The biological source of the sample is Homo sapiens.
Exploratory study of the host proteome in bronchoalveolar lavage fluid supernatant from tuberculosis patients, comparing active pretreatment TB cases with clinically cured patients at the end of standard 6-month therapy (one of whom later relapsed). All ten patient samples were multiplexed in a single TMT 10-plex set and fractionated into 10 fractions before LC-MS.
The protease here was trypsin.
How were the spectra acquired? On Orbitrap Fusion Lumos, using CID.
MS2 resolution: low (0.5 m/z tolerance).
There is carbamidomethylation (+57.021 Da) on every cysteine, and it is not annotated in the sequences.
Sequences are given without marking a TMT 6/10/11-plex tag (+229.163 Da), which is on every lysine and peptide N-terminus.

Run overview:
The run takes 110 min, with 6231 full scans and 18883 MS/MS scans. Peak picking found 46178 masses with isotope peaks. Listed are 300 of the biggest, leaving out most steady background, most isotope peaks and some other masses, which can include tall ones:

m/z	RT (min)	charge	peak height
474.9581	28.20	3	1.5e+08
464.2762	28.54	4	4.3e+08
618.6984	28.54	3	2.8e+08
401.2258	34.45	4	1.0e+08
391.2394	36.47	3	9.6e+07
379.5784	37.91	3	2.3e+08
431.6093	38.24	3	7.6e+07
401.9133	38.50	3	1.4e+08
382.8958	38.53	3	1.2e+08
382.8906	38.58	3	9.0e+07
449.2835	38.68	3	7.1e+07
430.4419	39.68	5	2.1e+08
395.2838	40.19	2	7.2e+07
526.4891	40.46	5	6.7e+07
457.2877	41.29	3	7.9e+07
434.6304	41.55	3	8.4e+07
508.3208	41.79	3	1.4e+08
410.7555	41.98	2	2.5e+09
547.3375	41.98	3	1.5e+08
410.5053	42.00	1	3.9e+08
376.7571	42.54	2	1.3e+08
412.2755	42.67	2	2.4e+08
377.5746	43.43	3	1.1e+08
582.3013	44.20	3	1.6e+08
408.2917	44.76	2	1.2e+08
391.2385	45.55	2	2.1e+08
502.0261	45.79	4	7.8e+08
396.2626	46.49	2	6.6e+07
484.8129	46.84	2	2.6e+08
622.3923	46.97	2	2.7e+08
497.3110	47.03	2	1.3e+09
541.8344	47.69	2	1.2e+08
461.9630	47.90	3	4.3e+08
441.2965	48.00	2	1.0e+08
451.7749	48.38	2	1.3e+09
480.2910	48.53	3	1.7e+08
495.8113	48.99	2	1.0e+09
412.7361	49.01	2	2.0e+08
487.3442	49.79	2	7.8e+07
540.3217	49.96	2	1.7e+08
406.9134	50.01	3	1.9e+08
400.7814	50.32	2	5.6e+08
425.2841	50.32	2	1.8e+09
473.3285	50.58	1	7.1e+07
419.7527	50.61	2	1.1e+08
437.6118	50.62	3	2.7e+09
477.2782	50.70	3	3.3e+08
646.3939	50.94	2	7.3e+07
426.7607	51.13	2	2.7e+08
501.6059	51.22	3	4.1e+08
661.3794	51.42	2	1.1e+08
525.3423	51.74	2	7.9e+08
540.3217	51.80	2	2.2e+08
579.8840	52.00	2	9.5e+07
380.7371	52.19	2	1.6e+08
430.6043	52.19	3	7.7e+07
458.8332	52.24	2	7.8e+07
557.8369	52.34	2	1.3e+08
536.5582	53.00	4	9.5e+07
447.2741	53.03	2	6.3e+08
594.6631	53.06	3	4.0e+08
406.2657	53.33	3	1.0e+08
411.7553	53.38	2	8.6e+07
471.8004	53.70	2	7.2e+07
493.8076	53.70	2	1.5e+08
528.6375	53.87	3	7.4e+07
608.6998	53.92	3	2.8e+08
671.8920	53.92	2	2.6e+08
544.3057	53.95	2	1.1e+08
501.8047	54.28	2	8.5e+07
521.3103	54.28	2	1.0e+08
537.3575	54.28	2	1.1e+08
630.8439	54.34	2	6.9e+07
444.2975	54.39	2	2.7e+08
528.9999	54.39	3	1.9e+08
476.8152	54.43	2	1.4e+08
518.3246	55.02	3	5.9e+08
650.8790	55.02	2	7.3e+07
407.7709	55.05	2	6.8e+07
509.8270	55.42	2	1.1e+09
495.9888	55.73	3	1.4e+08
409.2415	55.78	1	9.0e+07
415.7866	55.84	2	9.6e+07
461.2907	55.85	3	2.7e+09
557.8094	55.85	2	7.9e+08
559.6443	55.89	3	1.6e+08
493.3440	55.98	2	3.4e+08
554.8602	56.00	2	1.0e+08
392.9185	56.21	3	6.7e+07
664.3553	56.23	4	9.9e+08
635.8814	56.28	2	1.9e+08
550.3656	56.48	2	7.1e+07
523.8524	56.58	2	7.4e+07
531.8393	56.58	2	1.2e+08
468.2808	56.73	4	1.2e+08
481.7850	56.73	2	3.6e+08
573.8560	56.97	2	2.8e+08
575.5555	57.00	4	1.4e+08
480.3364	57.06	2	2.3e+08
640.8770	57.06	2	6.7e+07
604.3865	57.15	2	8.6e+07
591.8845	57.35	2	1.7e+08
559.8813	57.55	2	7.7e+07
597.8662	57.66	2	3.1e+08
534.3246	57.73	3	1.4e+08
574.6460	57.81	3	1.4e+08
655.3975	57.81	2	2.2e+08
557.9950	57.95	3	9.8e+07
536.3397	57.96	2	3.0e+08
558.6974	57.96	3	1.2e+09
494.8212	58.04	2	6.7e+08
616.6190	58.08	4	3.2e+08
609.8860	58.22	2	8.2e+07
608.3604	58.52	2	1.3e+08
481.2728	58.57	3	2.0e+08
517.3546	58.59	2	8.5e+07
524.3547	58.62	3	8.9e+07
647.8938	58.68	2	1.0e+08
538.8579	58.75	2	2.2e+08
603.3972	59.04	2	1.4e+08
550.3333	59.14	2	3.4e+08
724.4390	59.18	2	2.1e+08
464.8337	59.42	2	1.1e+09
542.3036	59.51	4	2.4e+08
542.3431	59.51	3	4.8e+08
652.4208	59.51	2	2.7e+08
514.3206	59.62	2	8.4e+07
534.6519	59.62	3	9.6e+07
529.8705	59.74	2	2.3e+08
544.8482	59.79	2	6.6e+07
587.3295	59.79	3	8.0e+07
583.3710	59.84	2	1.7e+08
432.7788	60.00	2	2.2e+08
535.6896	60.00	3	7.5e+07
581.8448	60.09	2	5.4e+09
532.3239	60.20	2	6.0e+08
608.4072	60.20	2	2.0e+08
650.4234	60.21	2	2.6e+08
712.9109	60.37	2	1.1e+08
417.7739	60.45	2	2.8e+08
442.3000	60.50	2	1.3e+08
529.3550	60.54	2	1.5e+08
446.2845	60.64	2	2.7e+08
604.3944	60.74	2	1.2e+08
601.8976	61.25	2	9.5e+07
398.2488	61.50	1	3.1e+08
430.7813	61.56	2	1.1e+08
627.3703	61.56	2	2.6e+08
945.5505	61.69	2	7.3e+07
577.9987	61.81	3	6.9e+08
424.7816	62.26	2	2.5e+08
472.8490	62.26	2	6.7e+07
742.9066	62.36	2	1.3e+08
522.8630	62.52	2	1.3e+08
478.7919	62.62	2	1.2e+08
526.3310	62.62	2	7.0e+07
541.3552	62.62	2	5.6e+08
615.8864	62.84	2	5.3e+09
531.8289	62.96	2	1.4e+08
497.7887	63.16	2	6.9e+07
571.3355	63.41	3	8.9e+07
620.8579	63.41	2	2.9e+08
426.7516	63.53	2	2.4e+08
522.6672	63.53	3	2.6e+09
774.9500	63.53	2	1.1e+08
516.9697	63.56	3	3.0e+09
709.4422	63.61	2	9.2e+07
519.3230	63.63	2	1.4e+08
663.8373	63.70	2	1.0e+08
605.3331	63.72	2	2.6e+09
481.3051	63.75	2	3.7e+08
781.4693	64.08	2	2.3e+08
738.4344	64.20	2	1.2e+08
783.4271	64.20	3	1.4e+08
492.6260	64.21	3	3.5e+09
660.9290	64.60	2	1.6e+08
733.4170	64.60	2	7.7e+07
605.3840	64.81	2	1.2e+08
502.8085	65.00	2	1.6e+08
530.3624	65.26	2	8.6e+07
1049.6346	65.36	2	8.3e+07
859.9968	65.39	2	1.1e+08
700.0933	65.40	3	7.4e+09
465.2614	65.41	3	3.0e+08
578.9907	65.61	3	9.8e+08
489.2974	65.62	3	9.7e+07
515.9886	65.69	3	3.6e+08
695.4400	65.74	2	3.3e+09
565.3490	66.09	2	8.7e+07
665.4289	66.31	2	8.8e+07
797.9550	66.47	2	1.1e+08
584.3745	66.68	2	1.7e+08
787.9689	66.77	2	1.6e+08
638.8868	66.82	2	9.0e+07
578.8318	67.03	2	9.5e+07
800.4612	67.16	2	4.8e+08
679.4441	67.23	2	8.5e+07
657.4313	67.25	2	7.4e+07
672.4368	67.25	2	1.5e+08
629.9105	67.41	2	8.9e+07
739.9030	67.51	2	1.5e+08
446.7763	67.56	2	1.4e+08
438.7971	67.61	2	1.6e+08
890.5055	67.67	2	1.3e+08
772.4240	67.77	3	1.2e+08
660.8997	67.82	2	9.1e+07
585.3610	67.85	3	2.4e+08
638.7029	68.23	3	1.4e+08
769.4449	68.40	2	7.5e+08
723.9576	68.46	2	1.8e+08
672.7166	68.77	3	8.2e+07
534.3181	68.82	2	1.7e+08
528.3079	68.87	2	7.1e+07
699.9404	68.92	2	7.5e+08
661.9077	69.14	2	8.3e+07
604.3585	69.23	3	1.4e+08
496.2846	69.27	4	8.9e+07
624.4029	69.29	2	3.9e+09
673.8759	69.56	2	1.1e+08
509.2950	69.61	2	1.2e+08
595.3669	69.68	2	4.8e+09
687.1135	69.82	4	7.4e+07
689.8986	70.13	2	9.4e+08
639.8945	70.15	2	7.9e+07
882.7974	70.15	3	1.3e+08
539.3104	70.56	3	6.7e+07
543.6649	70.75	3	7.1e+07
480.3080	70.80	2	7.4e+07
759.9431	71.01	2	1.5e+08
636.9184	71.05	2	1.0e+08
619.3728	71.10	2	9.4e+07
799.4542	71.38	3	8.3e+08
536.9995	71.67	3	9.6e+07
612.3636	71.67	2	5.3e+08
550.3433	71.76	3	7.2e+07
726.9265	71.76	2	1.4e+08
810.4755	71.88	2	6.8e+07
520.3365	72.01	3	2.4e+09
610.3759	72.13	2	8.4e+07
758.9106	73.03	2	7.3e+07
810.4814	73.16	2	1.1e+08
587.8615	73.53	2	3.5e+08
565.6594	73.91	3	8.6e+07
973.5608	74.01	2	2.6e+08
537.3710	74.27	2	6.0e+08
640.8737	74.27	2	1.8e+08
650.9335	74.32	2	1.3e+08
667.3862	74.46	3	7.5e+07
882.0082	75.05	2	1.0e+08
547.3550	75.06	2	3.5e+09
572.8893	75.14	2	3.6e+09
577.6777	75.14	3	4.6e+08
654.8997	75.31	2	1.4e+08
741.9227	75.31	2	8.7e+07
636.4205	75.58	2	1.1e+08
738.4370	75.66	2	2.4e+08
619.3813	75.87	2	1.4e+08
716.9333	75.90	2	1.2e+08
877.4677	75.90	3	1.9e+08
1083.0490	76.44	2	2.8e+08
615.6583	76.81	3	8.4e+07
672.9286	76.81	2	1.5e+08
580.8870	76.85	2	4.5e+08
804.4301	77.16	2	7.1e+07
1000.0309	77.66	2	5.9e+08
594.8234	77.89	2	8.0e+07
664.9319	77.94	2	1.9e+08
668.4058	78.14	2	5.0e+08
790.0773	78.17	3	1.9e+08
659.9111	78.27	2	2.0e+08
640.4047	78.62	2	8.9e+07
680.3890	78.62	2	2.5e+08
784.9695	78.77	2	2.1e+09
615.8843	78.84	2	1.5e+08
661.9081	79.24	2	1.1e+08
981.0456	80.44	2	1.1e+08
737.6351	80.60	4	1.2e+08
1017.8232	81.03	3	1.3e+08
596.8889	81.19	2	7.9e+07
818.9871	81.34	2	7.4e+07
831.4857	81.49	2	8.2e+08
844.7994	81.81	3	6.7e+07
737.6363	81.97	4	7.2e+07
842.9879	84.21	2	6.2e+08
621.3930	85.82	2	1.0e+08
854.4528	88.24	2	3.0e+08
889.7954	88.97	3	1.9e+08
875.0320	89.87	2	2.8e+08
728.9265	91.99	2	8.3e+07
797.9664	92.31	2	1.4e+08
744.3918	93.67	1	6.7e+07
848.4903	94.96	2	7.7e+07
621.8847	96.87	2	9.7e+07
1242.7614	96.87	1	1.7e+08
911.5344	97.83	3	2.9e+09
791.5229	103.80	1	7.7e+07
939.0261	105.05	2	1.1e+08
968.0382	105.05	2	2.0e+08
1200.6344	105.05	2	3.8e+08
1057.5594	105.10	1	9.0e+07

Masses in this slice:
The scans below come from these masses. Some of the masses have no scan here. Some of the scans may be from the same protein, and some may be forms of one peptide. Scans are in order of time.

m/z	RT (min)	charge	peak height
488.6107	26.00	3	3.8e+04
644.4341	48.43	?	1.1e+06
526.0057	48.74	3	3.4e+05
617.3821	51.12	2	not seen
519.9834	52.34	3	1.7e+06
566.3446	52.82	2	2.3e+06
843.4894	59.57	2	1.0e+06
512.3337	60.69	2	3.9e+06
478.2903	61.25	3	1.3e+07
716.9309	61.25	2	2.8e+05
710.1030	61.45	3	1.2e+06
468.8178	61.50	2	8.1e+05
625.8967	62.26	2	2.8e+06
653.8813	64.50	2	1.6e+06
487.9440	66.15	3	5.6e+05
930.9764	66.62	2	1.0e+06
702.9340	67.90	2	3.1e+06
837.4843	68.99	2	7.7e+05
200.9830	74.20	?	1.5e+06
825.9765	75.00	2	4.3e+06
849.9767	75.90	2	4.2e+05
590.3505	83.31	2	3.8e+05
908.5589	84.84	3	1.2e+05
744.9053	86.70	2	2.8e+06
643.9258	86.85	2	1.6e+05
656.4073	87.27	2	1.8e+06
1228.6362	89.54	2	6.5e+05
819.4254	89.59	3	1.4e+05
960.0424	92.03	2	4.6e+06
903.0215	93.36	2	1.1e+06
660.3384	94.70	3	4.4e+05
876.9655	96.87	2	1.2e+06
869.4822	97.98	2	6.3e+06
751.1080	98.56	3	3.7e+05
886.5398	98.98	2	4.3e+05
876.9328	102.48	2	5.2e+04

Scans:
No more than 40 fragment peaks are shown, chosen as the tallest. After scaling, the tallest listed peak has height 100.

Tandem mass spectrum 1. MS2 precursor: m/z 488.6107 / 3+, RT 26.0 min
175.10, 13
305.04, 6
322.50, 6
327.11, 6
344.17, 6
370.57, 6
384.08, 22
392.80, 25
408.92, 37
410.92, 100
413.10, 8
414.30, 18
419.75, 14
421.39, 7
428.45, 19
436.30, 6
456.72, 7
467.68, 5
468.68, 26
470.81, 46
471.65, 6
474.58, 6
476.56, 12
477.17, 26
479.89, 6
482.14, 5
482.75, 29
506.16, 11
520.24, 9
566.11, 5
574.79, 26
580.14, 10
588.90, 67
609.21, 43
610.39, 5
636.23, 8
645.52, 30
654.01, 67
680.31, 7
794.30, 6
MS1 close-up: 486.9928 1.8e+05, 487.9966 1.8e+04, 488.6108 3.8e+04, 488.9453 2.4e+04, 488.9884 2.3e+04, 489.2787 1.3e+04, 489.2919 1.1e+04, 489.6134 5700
Putative peptide: RHFNAPSHIR, 0.99
Assignments: 175.10 (y1) | 305.04 (y5²⁺) | 392.80 (b4²⁺) | 428.45 (b5²⁺) | 467.68 (b6-H2O²⁺) | 477.17 (b6²⁺) | 482.75 (prec-H2O³⁺) | 506.16 (b2-NH3) | 520.24 (b7²⁺) | 580.14 (b8-H2O²⁺ or b8-NH3²⁺) | 588.90 (b8²⁺) | 609.21 (y5) | 610.39 (y5+i) | 645.52 (b9²⁺) | 680.31 (y6) | 794.30 (y7)

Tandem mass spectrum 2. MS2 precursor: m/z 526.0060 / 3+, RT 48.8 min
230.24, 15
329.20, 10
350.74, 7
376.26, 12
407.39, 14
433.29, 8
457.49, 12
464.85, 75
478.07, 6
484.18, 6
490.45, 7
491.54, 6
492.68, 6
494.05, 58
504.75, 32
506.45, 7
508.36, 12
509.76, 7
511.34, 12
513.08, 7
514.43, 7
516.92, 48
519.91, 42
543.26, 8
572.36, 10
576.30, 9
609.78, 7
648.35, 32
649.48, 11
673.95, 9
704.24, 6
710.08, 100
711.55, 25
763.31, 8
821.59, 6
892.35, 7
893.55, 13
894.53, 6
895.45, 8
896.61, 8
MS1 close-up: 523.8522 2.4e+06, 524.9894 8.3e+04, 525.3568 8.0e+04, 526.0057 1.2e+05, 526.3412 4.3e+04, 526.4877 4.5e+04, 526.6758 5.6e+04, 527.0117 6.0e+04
Putative peptide: KLLDSQGK, 0.99
Assignments: 350.74 (b2²⁺) | 376.26 (y1) | 407.39 (b3²⁺) | 433.29 (y2) | 464.85 (b4²⁺) | 508.36 (b5²⁺) | 519.91 (prec-H2O³⁺) | 543.26 (y3-H2O) | 572.36 (b6²⁺) | 648.35 (y4) | 649.48 (y4+i) | 763.31 (y5)

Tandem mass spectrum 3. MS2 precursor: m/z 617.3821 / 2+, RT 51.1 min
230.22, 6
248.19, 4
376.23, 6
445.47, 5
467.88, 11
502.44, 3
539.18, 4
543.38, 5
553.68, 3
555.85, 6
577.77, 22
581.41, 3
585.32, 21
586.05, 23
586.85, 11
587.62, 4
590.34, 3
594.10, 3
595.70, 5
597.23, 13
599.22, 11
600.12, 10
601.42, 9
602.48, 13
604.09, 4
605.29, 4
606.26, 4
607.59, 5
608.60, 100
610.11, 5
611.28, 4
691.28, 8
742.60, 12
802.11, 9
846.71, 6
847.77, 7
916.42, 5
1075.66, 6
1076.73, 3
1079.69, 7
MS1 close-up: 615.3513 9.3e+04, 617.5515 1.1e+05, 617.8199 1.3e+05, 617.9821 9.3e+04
Putative peptide: SLLNNSK, 0.90
Assignments: 376.23 (y1) | 543.38 (b3) | 608.60 (prec-H2O²⁺) | 691.28 (y4)

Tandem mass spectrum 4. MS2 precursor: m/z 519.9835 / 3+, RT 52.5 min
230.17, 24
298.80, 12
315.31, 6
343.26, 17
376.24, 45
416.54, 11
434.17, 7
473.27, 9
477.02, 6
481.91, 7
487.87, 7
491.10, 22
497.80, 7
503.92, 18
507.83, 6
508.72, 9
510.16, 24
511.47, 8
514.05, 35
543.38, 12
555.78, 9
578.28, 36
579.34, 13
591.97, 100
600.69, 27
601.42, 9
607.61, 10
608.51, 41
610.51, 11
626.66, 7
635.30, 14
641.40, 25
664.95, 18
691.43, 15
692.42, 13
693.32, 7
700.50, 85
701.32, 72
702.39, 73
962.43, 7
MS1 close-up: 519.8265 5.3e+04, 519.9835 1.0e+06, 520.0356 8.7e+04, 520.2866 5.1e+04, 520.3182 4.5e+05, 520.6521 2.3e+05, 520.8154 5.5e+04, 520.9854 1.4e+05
Putative peptide: LPRPSSLSDK, 0.99
Assignments: 298.80 (b3²⁺) | 315.31 (a1) | 343.26 (b1) | 376.24 (y1) | 434.17 (b6²⁺) | 491.10 (b7²⁺ or y2) | 514.05 (prec-H2O³⁺) | 578.28 (y3) | 591.97 (b9²⁺) | 608.51 (y9²⁺) | 691.43 (y4) | 962.43 (y7)

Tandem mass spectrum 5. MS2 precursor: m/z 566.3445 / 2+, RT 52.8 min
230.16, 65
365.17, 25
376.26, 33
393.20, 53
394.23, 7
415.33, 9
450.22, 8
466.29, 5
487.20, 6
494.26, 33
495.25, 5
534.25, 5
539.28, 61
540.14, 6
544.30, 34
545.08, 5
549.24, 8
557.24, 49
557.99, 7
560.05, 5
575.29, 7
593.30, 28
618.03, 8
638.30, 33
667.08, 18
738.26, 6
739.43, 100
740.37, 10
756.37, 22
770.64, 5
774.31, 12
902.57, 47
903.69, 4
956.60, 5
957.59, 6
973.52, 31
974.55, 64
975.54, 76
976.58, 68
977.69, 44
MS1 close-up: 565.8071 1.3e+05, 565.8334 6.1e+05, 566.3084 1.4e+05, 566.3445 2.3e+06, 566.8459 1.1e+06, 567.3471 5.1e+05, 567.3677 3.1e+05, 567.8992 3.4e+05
Putative peptide: none found

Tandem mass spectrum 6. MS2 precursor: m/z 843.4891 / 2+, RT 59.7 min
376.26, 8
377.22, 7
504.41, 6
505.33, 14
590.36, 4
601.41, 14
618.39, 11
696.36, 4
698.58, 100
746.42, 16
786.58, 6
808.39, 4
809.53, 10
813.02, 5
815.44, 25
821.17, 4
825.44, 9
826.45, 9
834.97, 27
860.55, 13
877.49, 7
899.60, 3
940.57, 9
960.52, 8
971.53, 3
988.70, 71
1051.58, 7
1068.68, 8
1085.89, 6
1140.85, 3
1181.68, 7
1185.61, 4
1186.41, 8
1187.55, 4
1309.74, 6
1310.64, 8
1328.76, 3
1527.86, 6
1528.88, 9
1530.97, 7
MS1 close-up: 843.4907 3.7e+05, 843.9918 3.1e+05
Putative peptide: FQLQNQPPQK, 0.99
Assignments: 376.26 (y1) | 377.22 (b1) | 504.41 (y2) | 505.33 (b2) | 590.36 (a3) | 601.41 (y3 or b3-NH3) | 618.39 (b3) | 698.58 (y4) | 746.42 (b4) | 809.53 (y5-NH3) | 860.55 (b5) | 940.57 (y6) | 960.52 (a6) | 971.53 (b6-NH3) | 988.70 (b6) | 1051.58 (y7-NH3) | 1181.68 (y8) | 1309.74 (y9) | 1310.64 (b9)

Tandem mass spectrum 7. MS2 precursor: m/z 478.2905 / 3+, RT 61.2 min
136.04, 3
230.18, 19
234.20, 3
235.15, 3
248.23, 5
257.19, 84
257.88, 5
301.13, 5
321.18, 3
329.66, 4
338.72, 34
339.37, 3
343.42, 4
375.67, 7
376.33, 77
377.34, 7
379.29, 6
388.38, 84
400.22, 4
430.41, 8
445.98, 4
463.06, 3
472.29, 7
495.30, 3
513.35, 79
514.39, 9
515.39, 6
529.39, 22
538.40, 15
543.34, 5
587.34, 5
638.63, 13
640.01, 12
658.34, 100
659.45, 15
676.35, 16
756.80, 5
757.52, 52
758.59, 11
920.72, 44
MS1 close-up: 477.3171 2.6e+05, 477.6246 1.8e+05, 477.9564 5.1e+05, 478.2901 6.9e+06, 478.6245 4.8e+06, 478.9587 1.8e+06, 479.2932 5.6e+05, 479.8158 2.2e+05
Putative peptide: SIIDVYHK, 0.99
Assignments: 136.04 (immonium Y) | 257.19 (y2²⁺) | 338.72 (y3²⁺) | 376.33 (y1) | 377.34 (y1+i) | 388.38 (y4²⁺) | 430.41 (b2) | 445.98 (y5²⁺) | 495.30 (y2-H2O) | 513.35 (y2) | 514.39 (y2+i) | 529.39 (b7²⁺) | 543.34 (b3) | 658.34 (b4 or y3-H2O) | 676.35 (y3) | 757.52 (b5) | 758.59 (b5+i) | 920.72 (b6)

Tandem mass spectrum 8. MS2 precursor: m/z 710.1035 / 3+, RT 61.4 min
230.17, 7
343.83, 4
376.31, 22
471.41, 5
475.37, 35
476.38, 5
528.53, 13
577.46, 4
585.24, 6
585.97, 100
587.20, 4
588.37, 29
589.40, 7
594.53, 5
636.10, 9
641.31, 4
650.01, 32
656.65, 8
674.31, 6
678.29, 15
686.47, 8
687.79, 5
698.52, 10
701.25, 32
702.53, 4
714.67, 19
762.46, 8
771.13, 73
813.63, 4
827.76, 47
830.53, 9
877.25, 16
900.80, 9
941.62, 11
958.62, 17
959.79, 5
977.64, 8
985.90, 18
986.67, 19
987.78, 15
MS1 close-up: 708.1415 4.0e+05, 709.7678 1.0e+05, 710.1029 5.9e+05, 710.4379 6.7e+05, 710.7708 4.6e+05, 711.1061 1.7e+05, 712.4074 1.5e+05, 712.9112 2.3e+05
Putative peptide: VKPSANDQELLVK, 0.99
Assignments: 343.83 (b2²⁺) | 376.31 (y1) | 475.37 (y2) | 476.38 (y2+i) | 528.53 (b6²⁺ or y7-H2O²⁺) | 585.97 (b7²⁺) | 588.37 (y3) | 589.40 (y3+i) | 594.53 (y8²⁺) | 650.01 (b8²⁺) | 686.47 (b2) | 714.67 (b9²⁺) | 771.13 (b10²⁺) | 827.76 (b11²⁺) | 830.53 (y5) | 877.25 (b12²⁺) | 900.80 (y12²⁺) | 941.62 (b5) | 958.62 (y6) | 959.79 (y6+i)

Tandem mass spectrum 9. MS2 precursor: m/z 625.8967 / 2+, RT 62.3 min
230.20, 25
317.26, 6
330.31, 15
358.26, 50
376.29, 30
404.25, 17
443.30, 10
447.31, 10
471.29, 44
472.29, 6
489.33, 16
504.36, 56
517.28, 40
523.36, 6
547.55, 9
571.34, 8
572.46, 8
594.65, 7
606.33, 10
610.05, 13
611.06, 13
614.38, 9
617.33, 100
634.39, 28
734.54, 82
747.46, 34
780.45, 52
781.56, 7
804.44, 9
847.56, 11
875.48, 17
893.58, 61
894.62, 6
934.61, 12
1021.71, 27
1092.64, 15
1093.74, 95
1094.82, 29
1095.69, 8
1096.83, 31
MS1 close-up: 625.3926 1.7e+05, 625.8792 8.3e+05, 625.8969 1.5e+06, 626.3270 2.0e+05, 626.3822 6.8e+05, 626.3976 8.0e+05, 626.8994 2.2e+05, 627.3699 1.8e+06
Putative peptide: QLYLGAK, 0.99
Assignments: 330.31 (a1) | 358.26 (b1) | 376.29 (y1) | 443.30 (a2) | 447.31 (y2) | 471.29 (b2) | 472.29 (b2+i) | 504.36 (y3) | 606.33 (a3) | 634.39 (b3) | 747.46 (b4) | 780.45 (y5) | 781.56 (y5+i) | 804.44 (b5) | 847.56 (a6) | 875.48 (b6) | 893.58 (y6) | 894.62 (y6+i)

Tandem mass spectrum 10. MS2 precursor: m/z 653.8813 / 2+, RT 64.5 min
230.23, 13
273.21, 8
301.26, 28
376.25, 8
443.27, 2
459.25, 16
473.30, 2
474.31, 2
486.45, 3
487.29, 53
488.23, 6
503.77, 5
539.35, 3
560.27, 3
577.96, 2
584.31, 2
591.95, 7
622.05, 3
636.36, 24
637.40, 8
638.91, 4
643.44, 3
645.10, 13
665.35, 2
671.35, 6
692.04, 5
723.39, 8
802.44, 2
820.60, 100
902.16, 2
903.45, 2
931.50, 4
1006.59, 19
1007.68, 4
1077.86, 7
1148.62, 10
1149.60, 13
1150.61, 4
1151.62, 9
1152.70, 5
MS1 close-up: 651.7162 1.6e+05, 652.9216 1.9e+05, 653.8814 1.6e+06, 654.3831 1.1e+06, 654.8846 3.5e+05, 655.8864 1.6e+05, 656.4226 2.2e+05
Putative peptide: AWPSPYK, 0.99
Assignments: 273.21 (a1) | 301.26 (b1) | 376.25 (y1) | 459.25 (a2) | 487.29 (b2) | 488.23 (b2+i) | 503.77 (y6²⁺) | 539.35 (y2) | 584.31 (b3) | 636.36 (y3) | 637.40 (y3+i) | 643.44 (a4) | 645.10 (prec-H2O²⁺) | 671.35 (b4) | 723.39 (y4) | 802.44 (y5-H2O) | 820.60 (y5) | 903.45 (a6) | 931.50 (b6) | 1006.59 (y6) | 1007.68 (y6+i)

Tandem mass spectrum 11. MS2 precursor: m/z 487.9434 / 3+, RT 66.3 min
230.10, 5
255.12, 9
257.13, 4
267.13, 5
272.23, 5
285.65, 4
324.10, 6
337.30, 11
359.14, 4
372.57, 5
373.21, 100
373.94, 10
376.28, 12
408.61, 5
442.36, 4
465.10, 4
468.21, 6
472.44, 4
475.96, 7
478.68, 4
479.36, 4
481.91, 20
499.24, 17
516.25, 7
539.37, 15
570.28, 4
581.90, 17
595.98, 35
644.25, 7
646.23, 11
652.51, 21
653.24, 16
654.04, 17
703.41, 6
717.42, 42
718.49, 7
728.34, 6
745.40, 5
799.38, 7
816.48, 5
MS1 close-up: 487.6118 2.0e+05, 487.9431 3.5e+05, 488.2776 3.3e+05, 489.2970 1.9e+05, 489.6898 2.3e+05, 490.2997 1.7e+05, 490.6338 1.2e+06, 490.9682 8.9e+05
Putative peptide: FRPDAFGGLPR, 0.99
Assignments: 255.12 (y2-NH3) | 267.13 (b2²⁺) | 272.23 (y2) | 359.14 (y7²⁺) | 373.21 (b4²⁺) | 442.36 (y4) | 499.24 (y5) | 516.25 (b2-NH3) | 539.37 (b8²⁺) | 595.98 (b9²⁺) | 644.25 (b10²⁺) | 646.23 (y6) | 717.42 (y7) | 718.49 (y7+i) | 728.34 (b4-NH3) | 745.40 (b4) | 816.48 (b5)

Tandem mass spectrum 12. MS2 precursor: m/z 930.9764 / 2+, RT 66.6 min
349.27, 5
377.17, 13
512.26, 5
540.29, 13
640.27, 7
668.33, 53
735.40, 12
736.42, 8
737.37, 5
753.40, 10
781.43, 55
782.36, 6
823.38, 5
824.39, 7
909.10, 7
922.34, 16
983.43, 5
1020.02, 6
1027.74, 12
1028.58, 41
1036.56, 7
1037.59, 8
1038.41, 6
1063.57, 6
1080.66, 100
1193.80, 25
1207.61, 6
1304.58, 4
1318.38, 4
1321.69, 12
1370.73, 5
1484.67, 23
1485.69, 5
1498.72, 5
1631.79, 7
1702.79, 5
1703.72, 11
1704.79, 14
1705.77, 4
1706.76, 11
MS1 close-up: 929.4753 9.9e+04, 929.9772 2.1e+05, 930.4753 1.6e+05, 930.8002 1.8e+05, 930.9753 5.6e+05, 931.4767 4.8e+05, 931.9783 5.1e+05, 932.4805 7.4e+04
Putative peptide: FYQLPSNQYQSTR, 0.99
Assignments: 349.27 (a1) | 377.17 (b1) | 512.26 (a2) | 540.29 (b2) | 640.27 (a3) | 668.33 (b3) | 753.40 (a4) | 781.43 (b4) | 983.43 (y8) | 1063.57 (y9-NH3) | 1080.66 (y9) | 1207.61 (b8) | 1304.58 (y11-NH3) | 1321.69 (y11) | 1370.73 (b9) | 1484.67 (y12) | 1485.69 (y12+i) | 1498.72 (b10)

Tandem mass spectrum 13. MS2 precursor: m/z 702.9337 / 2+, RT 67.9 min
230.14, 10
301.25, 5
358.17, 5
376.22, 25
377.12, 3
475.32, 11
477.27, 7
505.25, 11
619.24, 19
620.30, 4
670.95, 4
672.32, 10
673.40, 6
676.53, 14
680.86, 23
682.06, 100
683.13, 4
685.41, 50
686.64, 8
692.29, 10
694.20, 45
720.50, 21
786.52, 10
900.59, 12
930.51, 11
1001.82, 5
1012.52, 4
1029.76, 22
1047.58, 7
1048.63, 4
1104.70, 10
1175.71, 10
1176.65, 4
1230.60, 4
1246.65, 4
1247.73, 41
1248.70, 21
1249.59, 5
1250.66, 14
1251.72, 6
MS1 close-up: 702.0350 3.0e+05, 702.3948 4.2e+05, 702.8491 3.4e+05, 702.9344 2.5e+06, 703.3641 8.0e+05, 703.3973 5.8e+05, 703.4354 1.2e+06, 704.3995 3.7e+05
Putative peptide: AGFNTPLVK, 0.99
Assignments: 301.25 (b1) | 358.17 (b2) | 376.22 (y1) | 377.12 (y1+i) | 475.32 (y2) | 477.27 (a3) | 505.25 (b3) | 619.24 (b4) | 620.30 (b4+i) | 685.41 (y4) | 694.20 (prec-H2O²⁺) | 720.50 (b5) | 786.52 (y5) | 900.59 (y6) | 930.51 (b7) | 1012.52 (b8-NH3) | 1029.76 (b8 or y7-H2O) | 1047.58 (y7) | 1048.63 (y7+i) | 1104.70 (y8)

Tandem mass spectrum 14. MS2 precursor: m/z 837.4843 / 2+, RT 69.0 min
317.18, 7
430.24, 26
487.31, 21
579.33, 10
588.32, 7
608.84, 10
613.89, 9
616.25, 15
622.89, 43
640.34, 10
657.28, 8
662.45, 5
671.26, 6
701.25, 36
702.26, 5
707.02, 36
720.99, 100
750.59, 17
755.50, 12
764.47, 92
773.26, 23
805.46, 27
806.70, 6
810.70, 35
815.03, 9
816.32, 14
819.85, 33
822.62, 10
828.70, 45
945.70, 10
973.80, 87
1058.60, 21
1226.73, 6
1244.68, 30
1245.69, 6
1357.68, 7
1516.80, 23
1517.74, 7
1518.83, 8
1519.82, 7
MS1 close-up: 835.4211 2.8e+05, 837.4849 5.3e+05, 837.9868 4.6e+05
Putative peptide: SLWKPSSPVSQ, 0.99
Assignments: 317.18 (b1) | 430.24 (y4 or b2) | 579.33 (b6²⁺) | 588.32 (a3) | 613.89 (y9-H2O²⁺ or b7-H2O²⁺) | 616.25 (b3) | 622.89 (y9²⁺ or b7²⁺) | 662.45 (b8-H2O²⁺) | 701.25 (y7) | 702.26 (y7+i) | 720.99 (b9²⁺) | 755.50 (b10-H2O²⁺) | 764.47 (b10²⁺) | 828.70 (prec-H2O²⁺) | 945.70 (a4) | 1058.60 (y8) | 1244.68 (y9) | 1245.69 (y9+i) | 1357.68 (y10)

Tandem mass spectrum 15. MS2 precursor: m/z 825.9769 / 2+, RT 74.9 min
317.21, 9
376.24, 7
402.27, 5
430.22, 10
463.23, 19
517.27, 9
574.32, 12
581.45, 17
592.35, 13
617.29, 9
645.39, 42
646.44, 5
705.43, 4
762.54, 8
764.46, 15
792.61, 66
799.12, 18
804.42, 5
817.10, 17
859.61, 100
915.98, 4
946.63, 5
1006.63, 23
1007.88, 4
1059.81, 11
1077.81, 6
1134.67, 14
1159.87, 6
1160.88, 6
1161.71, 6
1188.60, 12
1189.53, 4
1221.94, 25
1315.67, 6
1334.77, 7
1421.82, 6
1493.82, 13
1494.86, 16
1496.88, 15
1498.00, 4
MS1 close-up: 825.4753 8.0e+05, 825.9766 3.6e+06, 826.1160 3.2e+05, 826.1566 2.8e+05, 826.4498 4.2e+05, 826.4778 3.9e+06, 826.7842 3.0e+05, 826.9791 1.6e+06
Putative peptide: SISGAFPGIESK, 0.99
Assignments: 317.21 (b1) | 376.24 (y1) | 402.27 (a2) | 430.22 (b2) | 463.23 (y2) | 517.27 (b3) | 574.32 (b4) | 592.35 (y3) | 617.29 (a5) | 645.39 (b5) | 646.44 (b5+i) | 705.43 (y4) | 762.54 (y5) | 764.46 (a6) | 792.61 (b6) | 817.10 (prec-H2O²⁺) | 859.61 (y6) | 946.63 (b8) | 1006.63 (y7) | 1059.81 (b9) | 1077.81 (y8) | 1134.67 (y9) | 1188.60 (b10) | 1189.53 (b10+i) | 1221.94 (y10) | 1334.77 (y11)

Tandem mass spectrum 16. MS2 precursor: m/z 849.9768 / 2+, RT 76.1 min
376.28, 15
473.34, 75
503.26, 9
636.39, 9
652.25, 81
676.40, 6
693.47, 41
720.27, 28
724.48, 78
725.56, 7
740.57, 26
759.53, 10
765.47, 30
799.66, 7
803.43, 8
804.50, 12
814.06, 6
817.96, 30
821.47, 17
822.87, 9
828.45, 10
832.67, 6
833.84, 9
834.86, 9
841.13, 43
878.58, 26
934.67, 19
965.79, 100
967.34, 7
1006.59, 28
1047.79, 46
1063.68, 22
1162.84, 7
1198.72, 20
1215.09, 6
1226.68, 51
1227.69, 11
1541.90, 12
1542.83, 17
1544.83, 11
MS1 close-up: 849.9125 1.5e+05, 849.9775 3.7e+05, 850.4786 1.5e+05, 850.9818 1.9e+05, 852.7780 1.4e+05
Putative peptide: SGYDILQGYPK, 0.99
Assignments: 376.28 (y1) | 473.34 (y2) | 636.39 (y3) | 652.25 (b4) | 676.40 (y4-NH3) | 693.47 (y4) | 765.47 (b5) | 803.43 (y5-H2O) | 804.50 (y5-NH3) | 821.47 (y5) | 841.13 (prec-H2O²⁺) | 878.58 (b6) | 934.67 (y6) | 1006.59 (b7) | 1047.79 (y7) | 1063.68 (b8) | 1162.84 (y8) | 1198.72 (a9) | 1226.68 (b9) | 1227.69 (b9+i)

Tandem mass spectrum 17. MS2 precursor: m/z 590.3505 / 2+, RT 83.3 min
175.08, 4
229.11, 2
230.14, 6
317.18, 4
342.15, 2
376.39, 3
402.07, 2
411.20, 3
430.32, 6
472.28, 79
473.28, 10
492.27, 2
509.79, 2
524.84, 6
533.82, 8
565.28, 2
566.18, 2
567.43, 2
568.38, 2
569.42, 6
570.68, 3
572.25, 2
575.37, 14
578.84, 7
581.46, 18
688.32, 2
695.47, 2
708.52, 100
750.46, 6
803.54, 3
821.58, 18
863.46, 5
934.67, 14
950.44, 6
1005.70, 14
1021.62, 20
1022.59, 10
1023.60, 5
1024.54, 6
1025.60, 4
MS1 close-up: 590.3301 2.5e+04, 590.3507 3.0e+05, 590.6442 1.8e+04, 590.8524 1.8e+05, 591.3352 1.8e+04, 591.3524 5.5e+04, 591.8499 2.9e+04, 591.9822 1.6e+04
Putative peptide: SLYDILAR, 0.99
Assignments: 175.08 (y1) | 229.11 (y2-NH3) | 317.18 (b1) | 342.15 (y3-NH3) | 430.32 (b2) | 472.28 (y4) | 473.28 (y4+i) | 565.28 (a3) | 569.42 (y5-H2O) | 575.37 (b3-H2O) | 581.46 (prec-H2O²⁺) | 708.52 (b4) | 750.46 (y6) | 803.54 (b5-H2O) | 821.58 (b5) | 863.46 (y7) | 934.67 (b6) | 1005.70 (b7)

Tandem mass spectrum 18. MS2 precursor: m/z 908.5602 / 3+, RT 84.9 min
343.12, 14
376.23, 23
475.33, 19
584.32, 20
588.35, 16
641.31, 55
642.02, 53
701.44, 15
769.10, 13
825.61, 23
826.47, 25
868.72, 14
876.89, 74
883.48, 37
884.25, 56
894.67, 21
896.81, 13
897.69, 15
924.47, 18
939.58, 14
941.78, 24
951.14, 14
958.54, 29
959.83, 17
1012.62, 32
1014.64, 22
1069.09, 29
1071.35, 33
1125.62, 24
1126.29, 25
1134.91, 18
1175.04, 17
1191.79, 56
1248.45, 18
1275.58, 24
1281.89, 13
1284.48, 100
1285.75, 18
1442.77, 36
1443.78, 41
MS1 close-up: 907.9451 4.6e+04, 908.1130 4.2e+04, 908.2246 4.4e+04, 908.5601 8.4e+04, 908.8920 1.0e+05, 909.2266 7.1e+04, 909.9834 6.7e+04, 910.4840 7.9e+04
Compared with scan 8, this peptide measures about 595.37 Da heavier. Recurring here: that scan's y1, y2, y3 and y6. Shifted by that mass, divided by the ion's charge: that scan's b2 to 1281.89 (b7 here), b2²⁺ to 641.31 (b7²⁺ here), b7²⁺ to 883.48 (b12²⁺ here), b10²⁺ to 1069.09 (b15²⁺ here), b12²⁺ to 1175.04 (b17²⁺ here).
Putative peptide: ILQLQVKPSANDQELLVK, 0.99
Assignments: 343.12 (b1) | 376.23 (y1) | 475.33 (y2) | 584.32 (b3) | 588.35 (y3) | 641.31 (b7²⁺) | 701.44 (y4) | 769.10 (b10²⁺) | 825.61 (b5) | 826.47 (b11²⁺) | 883.48 (b12²⁺) | 924.47 (b6) | 958.54 (y6) | 1069.09 (b15²⁺) | 1125.62 (b16²⁺ or y16-H2O²⁺) | 1134.91 (y16²⁺) | 1175.04 (b17²⁺) | 1281.89 (b7) | 1442.77 (y11)

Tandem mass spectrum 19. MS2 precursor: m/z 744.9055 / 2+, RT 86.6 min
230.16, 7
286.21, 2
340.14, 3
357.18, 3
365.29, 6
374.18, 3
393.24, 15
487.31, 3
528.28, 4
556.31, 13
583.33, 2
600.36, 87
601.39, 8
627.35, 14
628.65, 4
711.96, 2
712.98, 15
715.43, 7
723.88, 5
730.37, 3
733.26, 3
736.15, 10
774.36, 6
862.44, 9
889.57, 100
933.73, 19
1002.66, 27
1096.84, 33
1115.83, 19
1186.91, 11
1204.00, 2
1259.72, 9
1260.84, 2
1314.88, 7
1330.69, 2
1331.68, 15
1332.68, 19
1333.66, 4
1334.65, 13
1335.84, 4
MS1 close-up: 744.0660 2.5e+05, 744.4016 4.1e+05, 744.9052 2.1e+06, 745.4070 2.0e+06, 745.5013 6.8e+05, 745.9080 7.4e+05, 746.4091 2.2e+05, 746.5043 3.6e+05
Putative peptide: YYAFDLIAQR, 0.99
Assignments: 286.21 (y2-NH3) | 357.18 (y3-NH3) | 365.29 (a1) | 374.18 (y3) | 393.24 (b1) | 487.31 (y4) | 528.28 (a2) | 556.31 (b2) | 583.33 (y5-NH3) | 600.36 (y5) | 601.39 (y5+i) | 627.35 (b3) | 715.43 (y6) | 736.15 (prec-H2O²⁺) | 774.36 (b4) | 862.44 (y7) | 889.57 (b5) | 933.73 (y8) | 1002.66 (b6) | 1096.84 (y9) | 1115.83 (b7) | 1186.91 (b8) | 1314.88 (b9)

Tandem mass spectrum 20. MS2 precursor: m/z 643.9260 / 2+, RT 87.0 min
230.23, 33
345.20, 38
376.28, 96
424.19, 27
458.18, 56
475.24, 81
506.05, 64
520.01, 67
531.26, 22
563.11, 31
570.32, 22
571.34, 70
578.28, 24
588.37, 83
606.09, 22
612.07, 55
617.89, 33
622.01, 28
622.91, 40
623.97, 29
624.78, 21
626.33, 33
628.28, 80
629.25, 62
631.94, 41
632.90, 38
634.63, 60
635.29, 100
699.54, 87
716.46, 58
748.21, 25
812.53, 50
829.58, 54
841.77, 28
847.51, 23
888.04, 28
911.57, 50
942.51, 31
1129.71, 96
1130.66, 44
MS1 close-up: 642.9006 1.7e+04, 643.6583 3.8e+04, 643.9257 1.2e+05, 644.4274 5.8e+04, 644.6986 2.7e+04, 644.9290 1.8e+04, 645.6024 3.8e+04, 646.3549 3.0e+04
Putative peptide: DLLQLVK, 0.99
Assignments: 345.20 (b1) | 376.28 (y1) | 458.18 (b2) | 475.24 (y2) | 570.32 (y3-H2O) | 571.34 (b3) | 588.37 (y3) | 635.29 (prec-H2O²⁺) | 716.46 (y4) | 812.53 (b5) | 829.58 (y5) | 911.57 (b6) | 942.51 (y6)

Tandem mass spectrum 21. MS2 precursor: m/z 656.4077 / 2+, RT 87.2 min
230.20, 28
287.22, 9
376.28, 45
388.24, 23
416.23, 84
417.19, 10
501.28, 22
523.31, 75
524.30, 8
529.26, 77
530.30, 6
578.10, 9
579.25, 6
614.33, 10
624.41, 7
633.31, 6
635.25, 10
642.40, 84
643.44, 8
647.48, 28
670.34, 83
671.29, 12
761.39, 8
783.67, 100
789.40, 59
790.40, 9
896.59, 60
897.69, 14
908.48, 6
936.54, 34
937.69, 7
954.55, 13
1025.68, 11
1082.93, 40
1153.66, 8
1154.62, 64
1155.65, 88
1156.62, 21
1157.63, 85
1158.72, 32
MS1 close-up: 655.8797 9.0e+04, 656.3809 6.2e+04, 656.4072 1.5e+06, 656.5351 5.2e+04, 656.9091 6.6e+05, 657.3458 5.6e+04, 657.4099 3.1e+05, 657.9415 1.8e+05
Putative peptide: GEILFFK, 0.99
Assignments: 287.22 (b1) | 376.28 (y1) | 388.24 (a2) | 416.23 (b2) | 417.19 (b2+i) | 501.28 (a3) | 523.31 (y2) | 524.30 (y2+i) | 529.26 (b3) | 530.30 (b3+i) | 614.33 (a4) | 624.41 (b4-H2O) | 642.40 (b4) | 643.44 (b4+i) | 647.48 (prec-H2O²⁺) | 670.34 (y3) | 671.29 (y3+i) | 761.39 (a5) | 783.67 (y4) | 789.40 (b5) | 790.40 (b5+i) | 896.59 (y5) | 897.69 (y5+i) | 908.48 (a6) | 936.54 (b6) | 937.69 (b6+i) | 1025.68 (y6)

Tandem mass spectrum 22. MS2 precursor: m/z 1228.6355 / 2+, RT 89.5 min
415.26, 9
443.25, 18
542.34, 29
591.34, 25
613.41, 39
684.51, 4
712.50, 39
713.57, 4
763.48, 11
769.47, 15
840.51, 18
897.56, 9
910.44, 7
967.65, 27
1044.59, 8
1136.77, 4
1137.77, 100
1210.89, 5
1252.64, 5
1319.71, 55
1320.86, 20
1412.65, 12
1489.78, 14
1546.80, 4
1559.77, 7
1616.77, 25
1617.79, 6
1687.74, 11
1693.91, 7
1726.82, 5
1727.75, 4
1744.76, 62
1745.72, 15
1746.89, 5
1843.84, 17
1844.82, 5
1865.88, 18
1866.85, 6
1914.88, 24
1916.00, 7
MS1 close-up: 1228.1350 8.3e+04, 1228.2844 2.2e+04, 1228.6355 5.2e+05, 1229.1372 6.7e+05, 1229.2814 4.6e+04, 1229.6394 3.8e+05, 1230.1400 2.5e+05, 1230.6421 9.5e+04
Putative peptide: NVVAVGAGFCDGLGFGDNTK, 0.99
Assignments: 415.26 (a2) | 443.25 (b2) | 542.34 (b3) | 591.34 (y3) | 613.41 (b4) | 684.51 (a5) | 712.50 (b5) | 713.57 (b5+i) | 763.48 (y5) | 769.47 (b6) | 840.51 (b7) | 897.56 (b8) | 910.44 (y6) | 967.65 (y7) | 1044.59 (b9) | 1137.77 (y9) | 1252.64 (y10) | 1319.71 (b11) | 1320.86 (b11+i) | 1412.65 (y11) | 1489.78 (b13) | 1546.80 (b14) | 1559.77 (y12) | 1616.77 (y13) | 1617.79 (y13+i) | 1687.74 (y14) | 1693.91 (b15) | 1726.82 (y15-H2O) | 1744.76 (y15) | 1745.72 (y15+i) | 1843.84 (y16) | 1844.82 (y16+i) | 1865.88 (b17) | 1866.85 (b17+i) | 1914.88 (y17) | 1916.00 (y17+i)

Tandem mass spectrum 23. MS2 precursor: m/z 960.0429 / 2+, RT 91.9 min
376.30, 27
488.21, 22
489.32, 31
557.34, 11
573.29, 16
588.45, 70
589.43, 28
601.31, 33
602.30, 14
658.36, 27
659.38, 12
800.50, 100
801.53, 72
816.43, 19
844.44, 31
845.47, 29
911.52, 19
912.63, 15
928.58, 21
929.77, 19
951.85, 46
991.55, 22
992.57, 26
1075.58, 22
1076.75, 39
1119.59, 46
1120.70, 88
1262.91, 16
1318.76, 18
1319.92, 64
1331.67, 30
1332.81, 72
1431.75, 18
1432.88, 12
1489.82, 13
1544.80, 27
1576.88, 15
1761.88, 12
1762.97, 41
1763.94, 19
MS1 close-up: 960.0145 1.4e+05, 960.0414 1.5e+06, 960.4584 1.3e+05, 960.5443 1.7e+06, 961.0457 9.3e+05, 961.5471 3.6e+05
Putative peptide: NSGIGWFQPDVLK, 0.99
Assignments: 376.30 (y1) | 488.21 (b3) | 489.32 (y2) | 573.29 (a4) | 588.45 (y3) | 589.43 (y3+i) | 601.31 (b4) | 602.30 (b4+i) | 658.36 (b5) | 659.38 (b5+i) | 800.50 (y5) | 816.43 (a6) | 844.44 (b6) | 911.52 (y6-NH3) | 928.58 (y6) | 951.85 (prec-NH3²⁺) | 991.55 (b7) | 1075.58 (y7) | 1119.59 (b8) | 1318.76 (y9) | 1331.67 (b10) | 1431.75 (y10) | 1432.88 (y10+i)

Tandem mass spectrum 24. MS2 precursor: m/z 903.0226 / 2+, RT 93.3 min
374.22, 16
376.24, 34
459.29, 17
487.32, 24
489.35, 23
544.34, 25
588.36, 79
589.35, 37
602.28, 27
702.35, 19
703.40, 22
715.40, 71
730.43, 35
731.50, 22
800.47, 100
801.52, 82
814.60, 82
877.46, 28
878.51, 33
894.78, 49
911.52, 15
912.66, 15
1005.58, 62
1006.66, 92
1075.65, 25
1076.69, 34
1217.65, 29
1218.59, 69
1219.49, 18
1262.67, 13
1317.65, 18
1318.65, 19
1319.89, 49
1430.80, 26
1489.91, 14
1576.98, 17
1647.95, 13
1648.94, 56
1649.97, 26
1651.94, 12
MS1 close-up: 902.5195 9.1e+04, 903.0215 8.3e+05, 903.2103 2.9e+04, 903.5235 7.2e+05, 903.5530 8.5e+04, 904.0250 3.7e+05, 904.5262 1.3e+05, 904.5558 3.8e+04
Relative to scan 23, this peptide measures about 114.04 Da lighter. Recurring here: that scan's y1, y2, y3, y5, y7 and y9. Moved by the same mass: that scan's b3 to 374.22 (b2 here), b4 to 487.32 (b3 here), b5 to 544.34 (b4 here), b6 to 730.43 (b5 here), b7 to 877.46 (b6 here).
Putative peptide: SGIGWFQPDVLK, 0.99
Assignments: 374.22 (b2) | 376.24 (y1) | 459.29 (a3) | 487.32 (b3) | 489.35 (y2) | 544.34 (b4) | 588.36 (y3) | 589.35 (y3+i) | 702.35 (a5) | 703.40 (y4) | 730.43 (b5) | 800.47 (y5) | 877.46 (b6) | 911.52 (y6-NH3) | 1005.58 (b7) | 1075.65 (y7) | 1217.65 (b9) | 1318.65 (y9)

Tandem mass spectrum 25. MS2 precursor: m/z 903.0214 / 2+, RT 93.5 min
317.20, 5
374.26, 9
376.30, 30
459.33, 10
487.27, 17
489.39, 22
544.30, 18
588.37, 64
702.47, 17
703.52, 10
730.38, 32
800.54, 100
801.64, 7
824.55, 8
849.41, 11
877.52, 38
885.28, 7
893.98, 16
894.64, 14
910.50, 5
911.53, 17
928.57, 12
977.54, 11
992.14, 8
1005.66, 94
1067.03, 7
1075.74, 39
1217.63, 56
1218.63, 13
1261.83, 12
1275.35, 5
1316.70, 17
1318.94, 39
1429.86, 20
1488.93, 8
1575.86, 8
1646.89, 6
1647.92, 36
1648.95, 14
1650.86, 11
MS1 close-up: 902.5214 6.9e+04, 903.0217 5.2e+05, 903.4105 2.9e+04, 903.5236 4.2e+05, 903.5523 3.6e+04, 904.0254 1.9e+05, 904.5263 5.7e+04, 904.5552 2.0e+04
Same precursor as scan 24 and at about the same time. Shared peaks include that scan's b7, b9, y1, y2, y3, y5, y7 and y9.
Putative peptide: SGIGWFQPDVLK, 0.99
Assignments: 317.20 (b1) | 374.26 (b2) | 376.30 (y1) | 459.33 (a3) | 487.27 (b3) | 489.39 (y2) | 544.30 (b4) | 588.37 (y3) | 702.47 (a5) | 730.38 (b5) | 800.54 (y5) | 801.64 (y5+i) | 849.41 (a6) | 877.52 (b6) | 893.98 (prec-H2O²⁺) | 910.50 (y6-H2O) | 911.53 (y6-NH3) | 928.57 (y6) | 977.54 (a7) | 1005.66 (b7) | 1075.74 (y7) | 1217.63 (b9) | 1218.63 (b9+i) | 1261.83 (y8) | 1316.70 (b10) | 1318.94 (y9) | 1429.86 (b11) | 1488.93 (y11)

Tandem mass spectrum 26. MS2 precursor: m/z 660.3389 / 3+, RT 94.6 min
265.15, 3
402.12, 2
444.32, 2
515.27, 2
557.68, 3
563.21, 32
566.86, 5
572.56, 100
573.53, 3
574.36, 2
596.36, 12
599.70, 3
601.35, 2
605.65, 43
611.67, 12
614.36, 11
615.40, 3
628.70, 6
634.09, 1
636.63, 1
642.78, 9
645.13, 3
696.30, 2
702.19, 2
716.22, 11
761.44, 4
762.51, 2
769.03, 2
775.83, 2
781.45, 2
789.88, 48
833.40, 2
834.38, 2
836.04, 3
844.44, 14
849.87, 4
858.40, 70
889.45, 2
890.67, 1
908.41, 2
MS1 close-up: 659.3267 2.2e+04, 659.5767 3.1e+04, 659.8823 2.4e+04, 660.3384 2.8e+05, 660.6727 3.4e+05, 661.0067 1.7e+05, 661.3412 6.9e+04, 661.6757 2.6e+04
Putative peptide: VDAVFQQEHFFHVF, 0.99
Assignments: 265.15 (y2) | 444.32 (b2) | 515.27 (b3) | 572.56 (b12³⁺) | 596.36 (b4-H2O) | 605.65 (b13³⁺) | 614.36 (b4) | 615.40 (b4+i) | 642.78 (b9²⁺) | 696.30 (y5) | 716.22 (b10²⁺) | 761.44 (b5) | 762.51 (b5+i) | 789.88 (b11²⁺) | 833.40 (y6) | 858.40 (b12²⁺) | 889.45 (b6)

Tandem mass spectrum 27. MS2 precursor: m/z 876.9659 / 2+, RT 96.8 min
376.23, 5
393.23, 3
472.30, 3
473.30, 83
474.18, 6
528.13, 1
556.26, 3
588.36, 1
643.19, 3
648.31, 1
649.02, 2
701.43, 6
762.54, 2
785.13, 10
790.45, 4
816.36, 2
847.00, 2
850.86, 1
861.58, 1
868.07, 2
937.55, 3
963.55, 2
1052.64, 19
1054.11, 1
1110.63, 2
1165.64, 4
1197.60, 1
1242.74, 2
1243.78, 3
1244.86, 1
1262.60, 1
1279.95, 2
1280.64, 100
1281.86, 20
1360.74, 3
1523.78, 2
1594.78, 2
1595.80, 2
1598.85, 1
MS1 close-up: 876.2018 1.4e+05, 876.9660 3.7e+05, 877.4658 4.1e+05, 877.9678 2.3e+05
Putative peptide: YYSFFDLDPK, 0.99
Assignments: 376.23 (y1) | 393.23 (b1) | 473.30 (y2) | 474.18 (y2+i) | 556.26 (b2) | 588.36 (y3) | 643.19 (b3) | 701.43 (y4) | 790.45 (b4) | 868.07 (prec-H2O²⁺) | 937.55 (b5) | 1052.64 (b6) | 1165.64 (b7) | 1262.60 (b8-H2O) | 1280.64 (b8) | 1360.74 (y9)

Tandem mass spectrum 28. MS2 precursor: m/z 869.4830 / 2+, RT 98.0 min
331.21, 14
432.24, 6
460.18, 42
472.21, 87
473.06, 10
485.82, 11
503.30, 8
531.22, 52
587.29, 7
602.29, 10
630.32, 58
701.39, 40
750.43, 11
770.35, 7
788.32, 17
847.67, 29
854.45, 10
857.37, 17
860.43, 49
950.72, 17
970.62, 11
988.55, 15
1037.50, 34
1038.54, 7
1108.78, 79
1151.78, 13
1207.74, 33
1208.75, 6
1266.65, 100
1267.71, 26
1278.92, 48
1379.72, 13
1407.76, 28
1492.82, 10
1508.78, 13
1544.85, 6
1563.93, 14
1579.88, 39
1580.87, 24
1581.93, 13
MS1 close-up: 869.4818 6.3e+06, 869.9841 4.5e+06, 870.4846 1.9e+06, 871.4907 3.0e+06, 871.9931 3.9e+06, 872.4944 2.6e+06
Relative to scan 17, the neutral mass is about 558.26 Da heavier. Recurring here: scan 17's y4 and y6. Moved by the same mass: that scan's b2 to 988.55 (b8 here), b4 to 1266.65 (b10 here), b5 to 1379.72 (b11 here), b6 to 1492.82 (b12 here), b7 to 1563.93 (b13 here).
Putative peptide: TEAVASSLYDILAR, 0.99
Assignments: 331.21 (b1) | 460.18 (b2) | 472.21 (y4) | 473.06 (y4+i) | 503.30 (a3) | 531.22 (b3) | 587.29 (y5) | 602.29 (a4) | 630.32 (b4) | 701.39 (b5) | 750.43 (y6) | 770.35 (b6-H2O) | 788.32 (b6) | 857.37 (b7-H2O) | 860.43 (prec-H2O²⁺) | 950.72 (y8) | 970.62 (b8-H2O) | 988.55 (b8) | 1037.50 (y9) | 1038.54 (y9+i) | 1108.78 (y10) | 1151.78 (b9) | 1207.74 (y11) | 1208.75 (y11+i) | 1266.65 (b10) | 1267.71 (b10+i) | 1278.92 (y12) | 1379.72 (b11) | 1407.76 (y13) | 1492.82 (b12) | 1563.93 (b13)

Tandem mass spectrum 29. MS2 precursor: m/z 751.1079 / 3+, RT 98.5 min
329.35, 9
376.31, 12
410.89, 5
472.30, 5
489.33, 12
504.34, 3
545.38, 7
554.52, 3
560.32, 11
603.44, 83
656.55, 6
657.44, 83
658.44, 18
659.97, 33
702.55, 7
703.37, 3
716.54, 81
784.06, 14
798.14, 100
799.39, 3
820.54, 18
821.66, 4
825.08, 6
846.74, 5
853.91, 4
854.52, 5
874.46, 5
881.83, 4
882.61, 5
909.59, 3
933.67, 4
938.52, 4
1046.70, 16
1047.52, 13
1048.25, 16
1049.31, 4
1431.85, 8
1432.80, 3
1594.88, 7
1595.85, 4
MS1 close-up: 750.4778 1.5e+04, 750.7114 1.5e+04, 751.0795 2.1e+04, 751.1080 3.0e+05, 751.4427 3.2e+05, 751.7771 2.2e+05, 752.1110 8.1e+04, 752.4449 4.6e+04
Putative peptide: SIDRLEFDLLYPAIK, 0.99
Assignments: 329.35 (y4²⁺) | 376.31 (y1) | 410.89 (y5²⁺) | 489.33 (y2) | 545.38 (b3) | 560.32 (y3) | 603.44 (b8²⁺) | 657.44 (y4) | 658.44 (y4+i) | 659.97 (b9²⁺) | 716.54 (b10²⁺) | 798.14 (b11²⁺) | 820.54 (y5) | 821.66 (y5+i) | 846.74 (b12²⁺) | 853.91 (y12²⁺) | 933.67 (y6) | 938.52 (b14²⁺) | 1046.70 (y7) | 1047.52 (y7+i) | 1431.85 (b10) | 1432.80 (b10+i) | 1594.88 (b11) | 1595.85 (b11+i)

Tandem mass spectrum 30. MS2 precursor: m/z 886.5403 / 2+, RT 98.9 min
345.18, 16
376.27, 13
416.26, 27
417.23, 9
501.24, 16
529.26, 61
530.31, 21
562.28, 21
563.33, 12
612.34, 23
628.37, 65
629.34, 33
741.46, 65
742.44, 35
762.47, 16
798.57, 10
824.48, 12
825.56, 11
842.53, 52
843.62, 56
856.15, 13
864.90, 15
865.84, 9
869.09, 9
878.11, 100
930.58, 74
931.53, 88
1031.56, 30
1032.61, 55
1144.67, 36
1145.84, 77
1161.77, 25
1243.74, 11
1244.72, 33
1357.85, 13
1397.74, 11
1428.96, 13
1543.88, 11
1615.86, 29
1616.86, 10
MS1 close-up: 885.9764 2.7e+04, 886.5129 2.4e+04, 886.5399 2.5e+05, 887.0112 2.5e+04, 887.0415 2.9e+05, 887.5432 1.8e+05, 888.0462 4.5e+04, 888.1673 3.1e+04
Putative peptide: DALVLTPASLWK, 0.99
Assignments: 345.18 (b1) | 376.27 (y1) | 416.26 (b2) | 417.23 (b2+i) | 501.24 (a3) | 529.26 (b3) | 530.31 (b3+i) | 562.28 (y2) | 628.37 (b4) | 629.34 (b4+i) | 741.46 (b5) | 742.44 (b5+i) | 762.47 (y4) | 824.48 (b6-H2O) | 842.53 (b6) | 930.58 (y6) | 1031.56 (y7) | 1144.67 (y8) | 1243.74 (y9)

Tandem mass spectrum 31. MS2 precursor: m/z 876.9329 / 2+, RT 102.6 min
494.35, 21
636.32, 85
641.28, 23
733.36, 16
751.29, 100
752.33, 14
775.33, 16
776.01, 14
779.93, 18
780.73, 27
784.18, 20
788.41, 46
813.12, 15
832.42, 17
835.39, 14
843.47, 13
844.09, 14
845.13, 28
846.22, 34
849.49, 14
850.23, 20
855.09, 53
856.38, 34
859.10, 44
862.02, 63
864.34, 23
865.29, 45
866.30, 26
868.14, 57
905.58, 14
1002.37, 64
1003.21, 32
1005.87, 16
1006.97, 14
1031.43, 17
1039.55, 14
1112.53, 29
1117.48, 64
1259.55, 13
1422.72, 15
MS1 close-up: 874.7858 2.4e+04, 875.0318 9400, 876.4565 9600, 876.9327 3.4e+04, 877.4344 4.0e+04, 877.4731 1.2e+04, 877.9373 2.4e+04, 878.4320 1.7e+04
Putative peptide: TYFFVN[+0.9840]DQFWR, 0.99
Assignments: 494.35 (b2) | 636.32 (y4) | 641.28 (b3) | 733.36 (y5-H2O) | 751.29 (y5) | 752.33 (y5+i) | 788.41 (b4) | 866.30 (y6) | 868.14 (prec-H2O²⁺) | 1002.37 (b6) | 1003.21 (b6+i) | 1112.53 (y8) | 1117.48 (b7) | 1259.55 (y9) | 1422.72 (y10)

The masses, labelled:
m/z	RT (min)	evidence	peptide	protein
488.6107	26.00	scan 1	RHFNAPSHIR	RPL26
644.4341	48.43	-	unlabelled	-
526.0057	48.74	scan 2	KLLDSQGK	BPIFB1
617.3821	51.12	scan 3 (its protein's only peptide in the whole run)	SLLNNSK	CCDC88A (rests on one peptide)
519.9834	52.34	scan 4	LPRPSSLSDK	FERMT3
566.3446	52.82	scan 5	unlabelled	-
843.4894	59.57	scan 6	FQLQNQPPQK	GPRC5A
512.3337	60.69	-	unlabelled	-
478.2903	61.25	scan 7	SIIDVYHK	S100A8
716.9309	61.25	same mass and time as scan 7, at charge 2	SIIDVYHK	S100A8
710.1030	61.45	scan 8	VKPSANDQELLVK	BPIFB1
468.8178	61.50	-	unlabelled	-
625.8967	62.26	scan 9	QLYLGAK	BPIFB1
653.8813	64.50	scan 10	AWPSPYK	GPRC5A
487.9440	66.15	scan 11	FRPDAFGGLPR	CPN2
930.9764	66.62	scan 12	FYQLPSNQYQSTR	MMP8
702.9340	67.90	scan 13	AGFNTPLVK	BPIFB1
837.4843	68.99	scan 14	SLWKPSSPVSQ	BPIFB1
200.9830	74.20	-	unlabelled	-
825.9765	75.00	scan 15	SISGAFPGIESK	MMP8
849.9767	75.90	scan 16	SGYDILQGYPK	MMP8
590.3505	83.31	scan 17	SLYDILAR	GLB1
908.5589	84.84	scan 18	ILQLQVKPSANDQELLVK	BPIFB1
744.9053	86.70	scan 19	YYAFDLIAQR	MMP8
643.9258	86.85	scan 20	DLLQLVK	BPIFB1 (or a close relative)
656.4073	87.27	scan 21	GEILFFK	MMP8
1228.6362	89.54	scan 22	NVVAVGAGFCDGLGFGDNTK	GPD1
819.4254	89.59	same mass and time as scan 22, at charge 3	NVVAVGAGFCDGLGFGDNTK	GPD1
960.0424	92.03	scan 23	NSGIGWFQPDVLK	BPIFB1
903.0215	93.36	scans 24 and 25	SGIGWFQPDVLK	BPIFB1
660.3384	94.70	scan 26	VDAVFQQEHFFHVF	MMP8
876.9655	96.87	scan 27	YYSFFDLDPK	FERMT3
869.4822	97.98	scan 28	TEAVASSLYDILAR	GLB1
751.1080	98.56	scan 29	SIDRLEFDLLYPAIK	BPIFB1
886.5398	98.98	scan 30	DALVLTPASLWK	BPIFB1
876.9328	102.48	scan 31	TYFFVN[+0.9840]DQFWR	MMP8

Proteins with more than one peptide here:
- Scans 2, 8, 9, 13, 14, 18, 20, 23, 24, 25, 29 and 30: 11 peptides of BPI fold-containing family B member 1 (BPIFB1, Q8TDL5). These scans cover residues 94-111, 118-126, 214-220, 226-240, 245-258, 411-423 and 466-484 of its 484 residues. 1 of the peptides could also come from a close relative.
- Scans 4 and 27: 2 peptides of Fermitin family homolog 3 (FERMT3, Q86UX7). These scans cover residues 213-222 and 253-262 of its 667 residues.
- Scans 6 and 10: 2 peptides of Retinoic acid-induced protein 3 (GPRC5A, Q8NFJ5). These scans cover residues 324-333 and 342-348 of its 357 residues.
- Scans 12, 15, 16, 19, 21, 26 and 31: 7 peptides of Neutrophil collagenase (MMP8, P22894). These scans cover residues 40-52, 293-299, 353-363, 387-397, 412-437 and 442-451 of its 467 residues.
- Scans 17 and 28: 2 peptides of Beta-galactosidase (GLB1, P16278). These scans cover residues 286-299 of its 677 residues.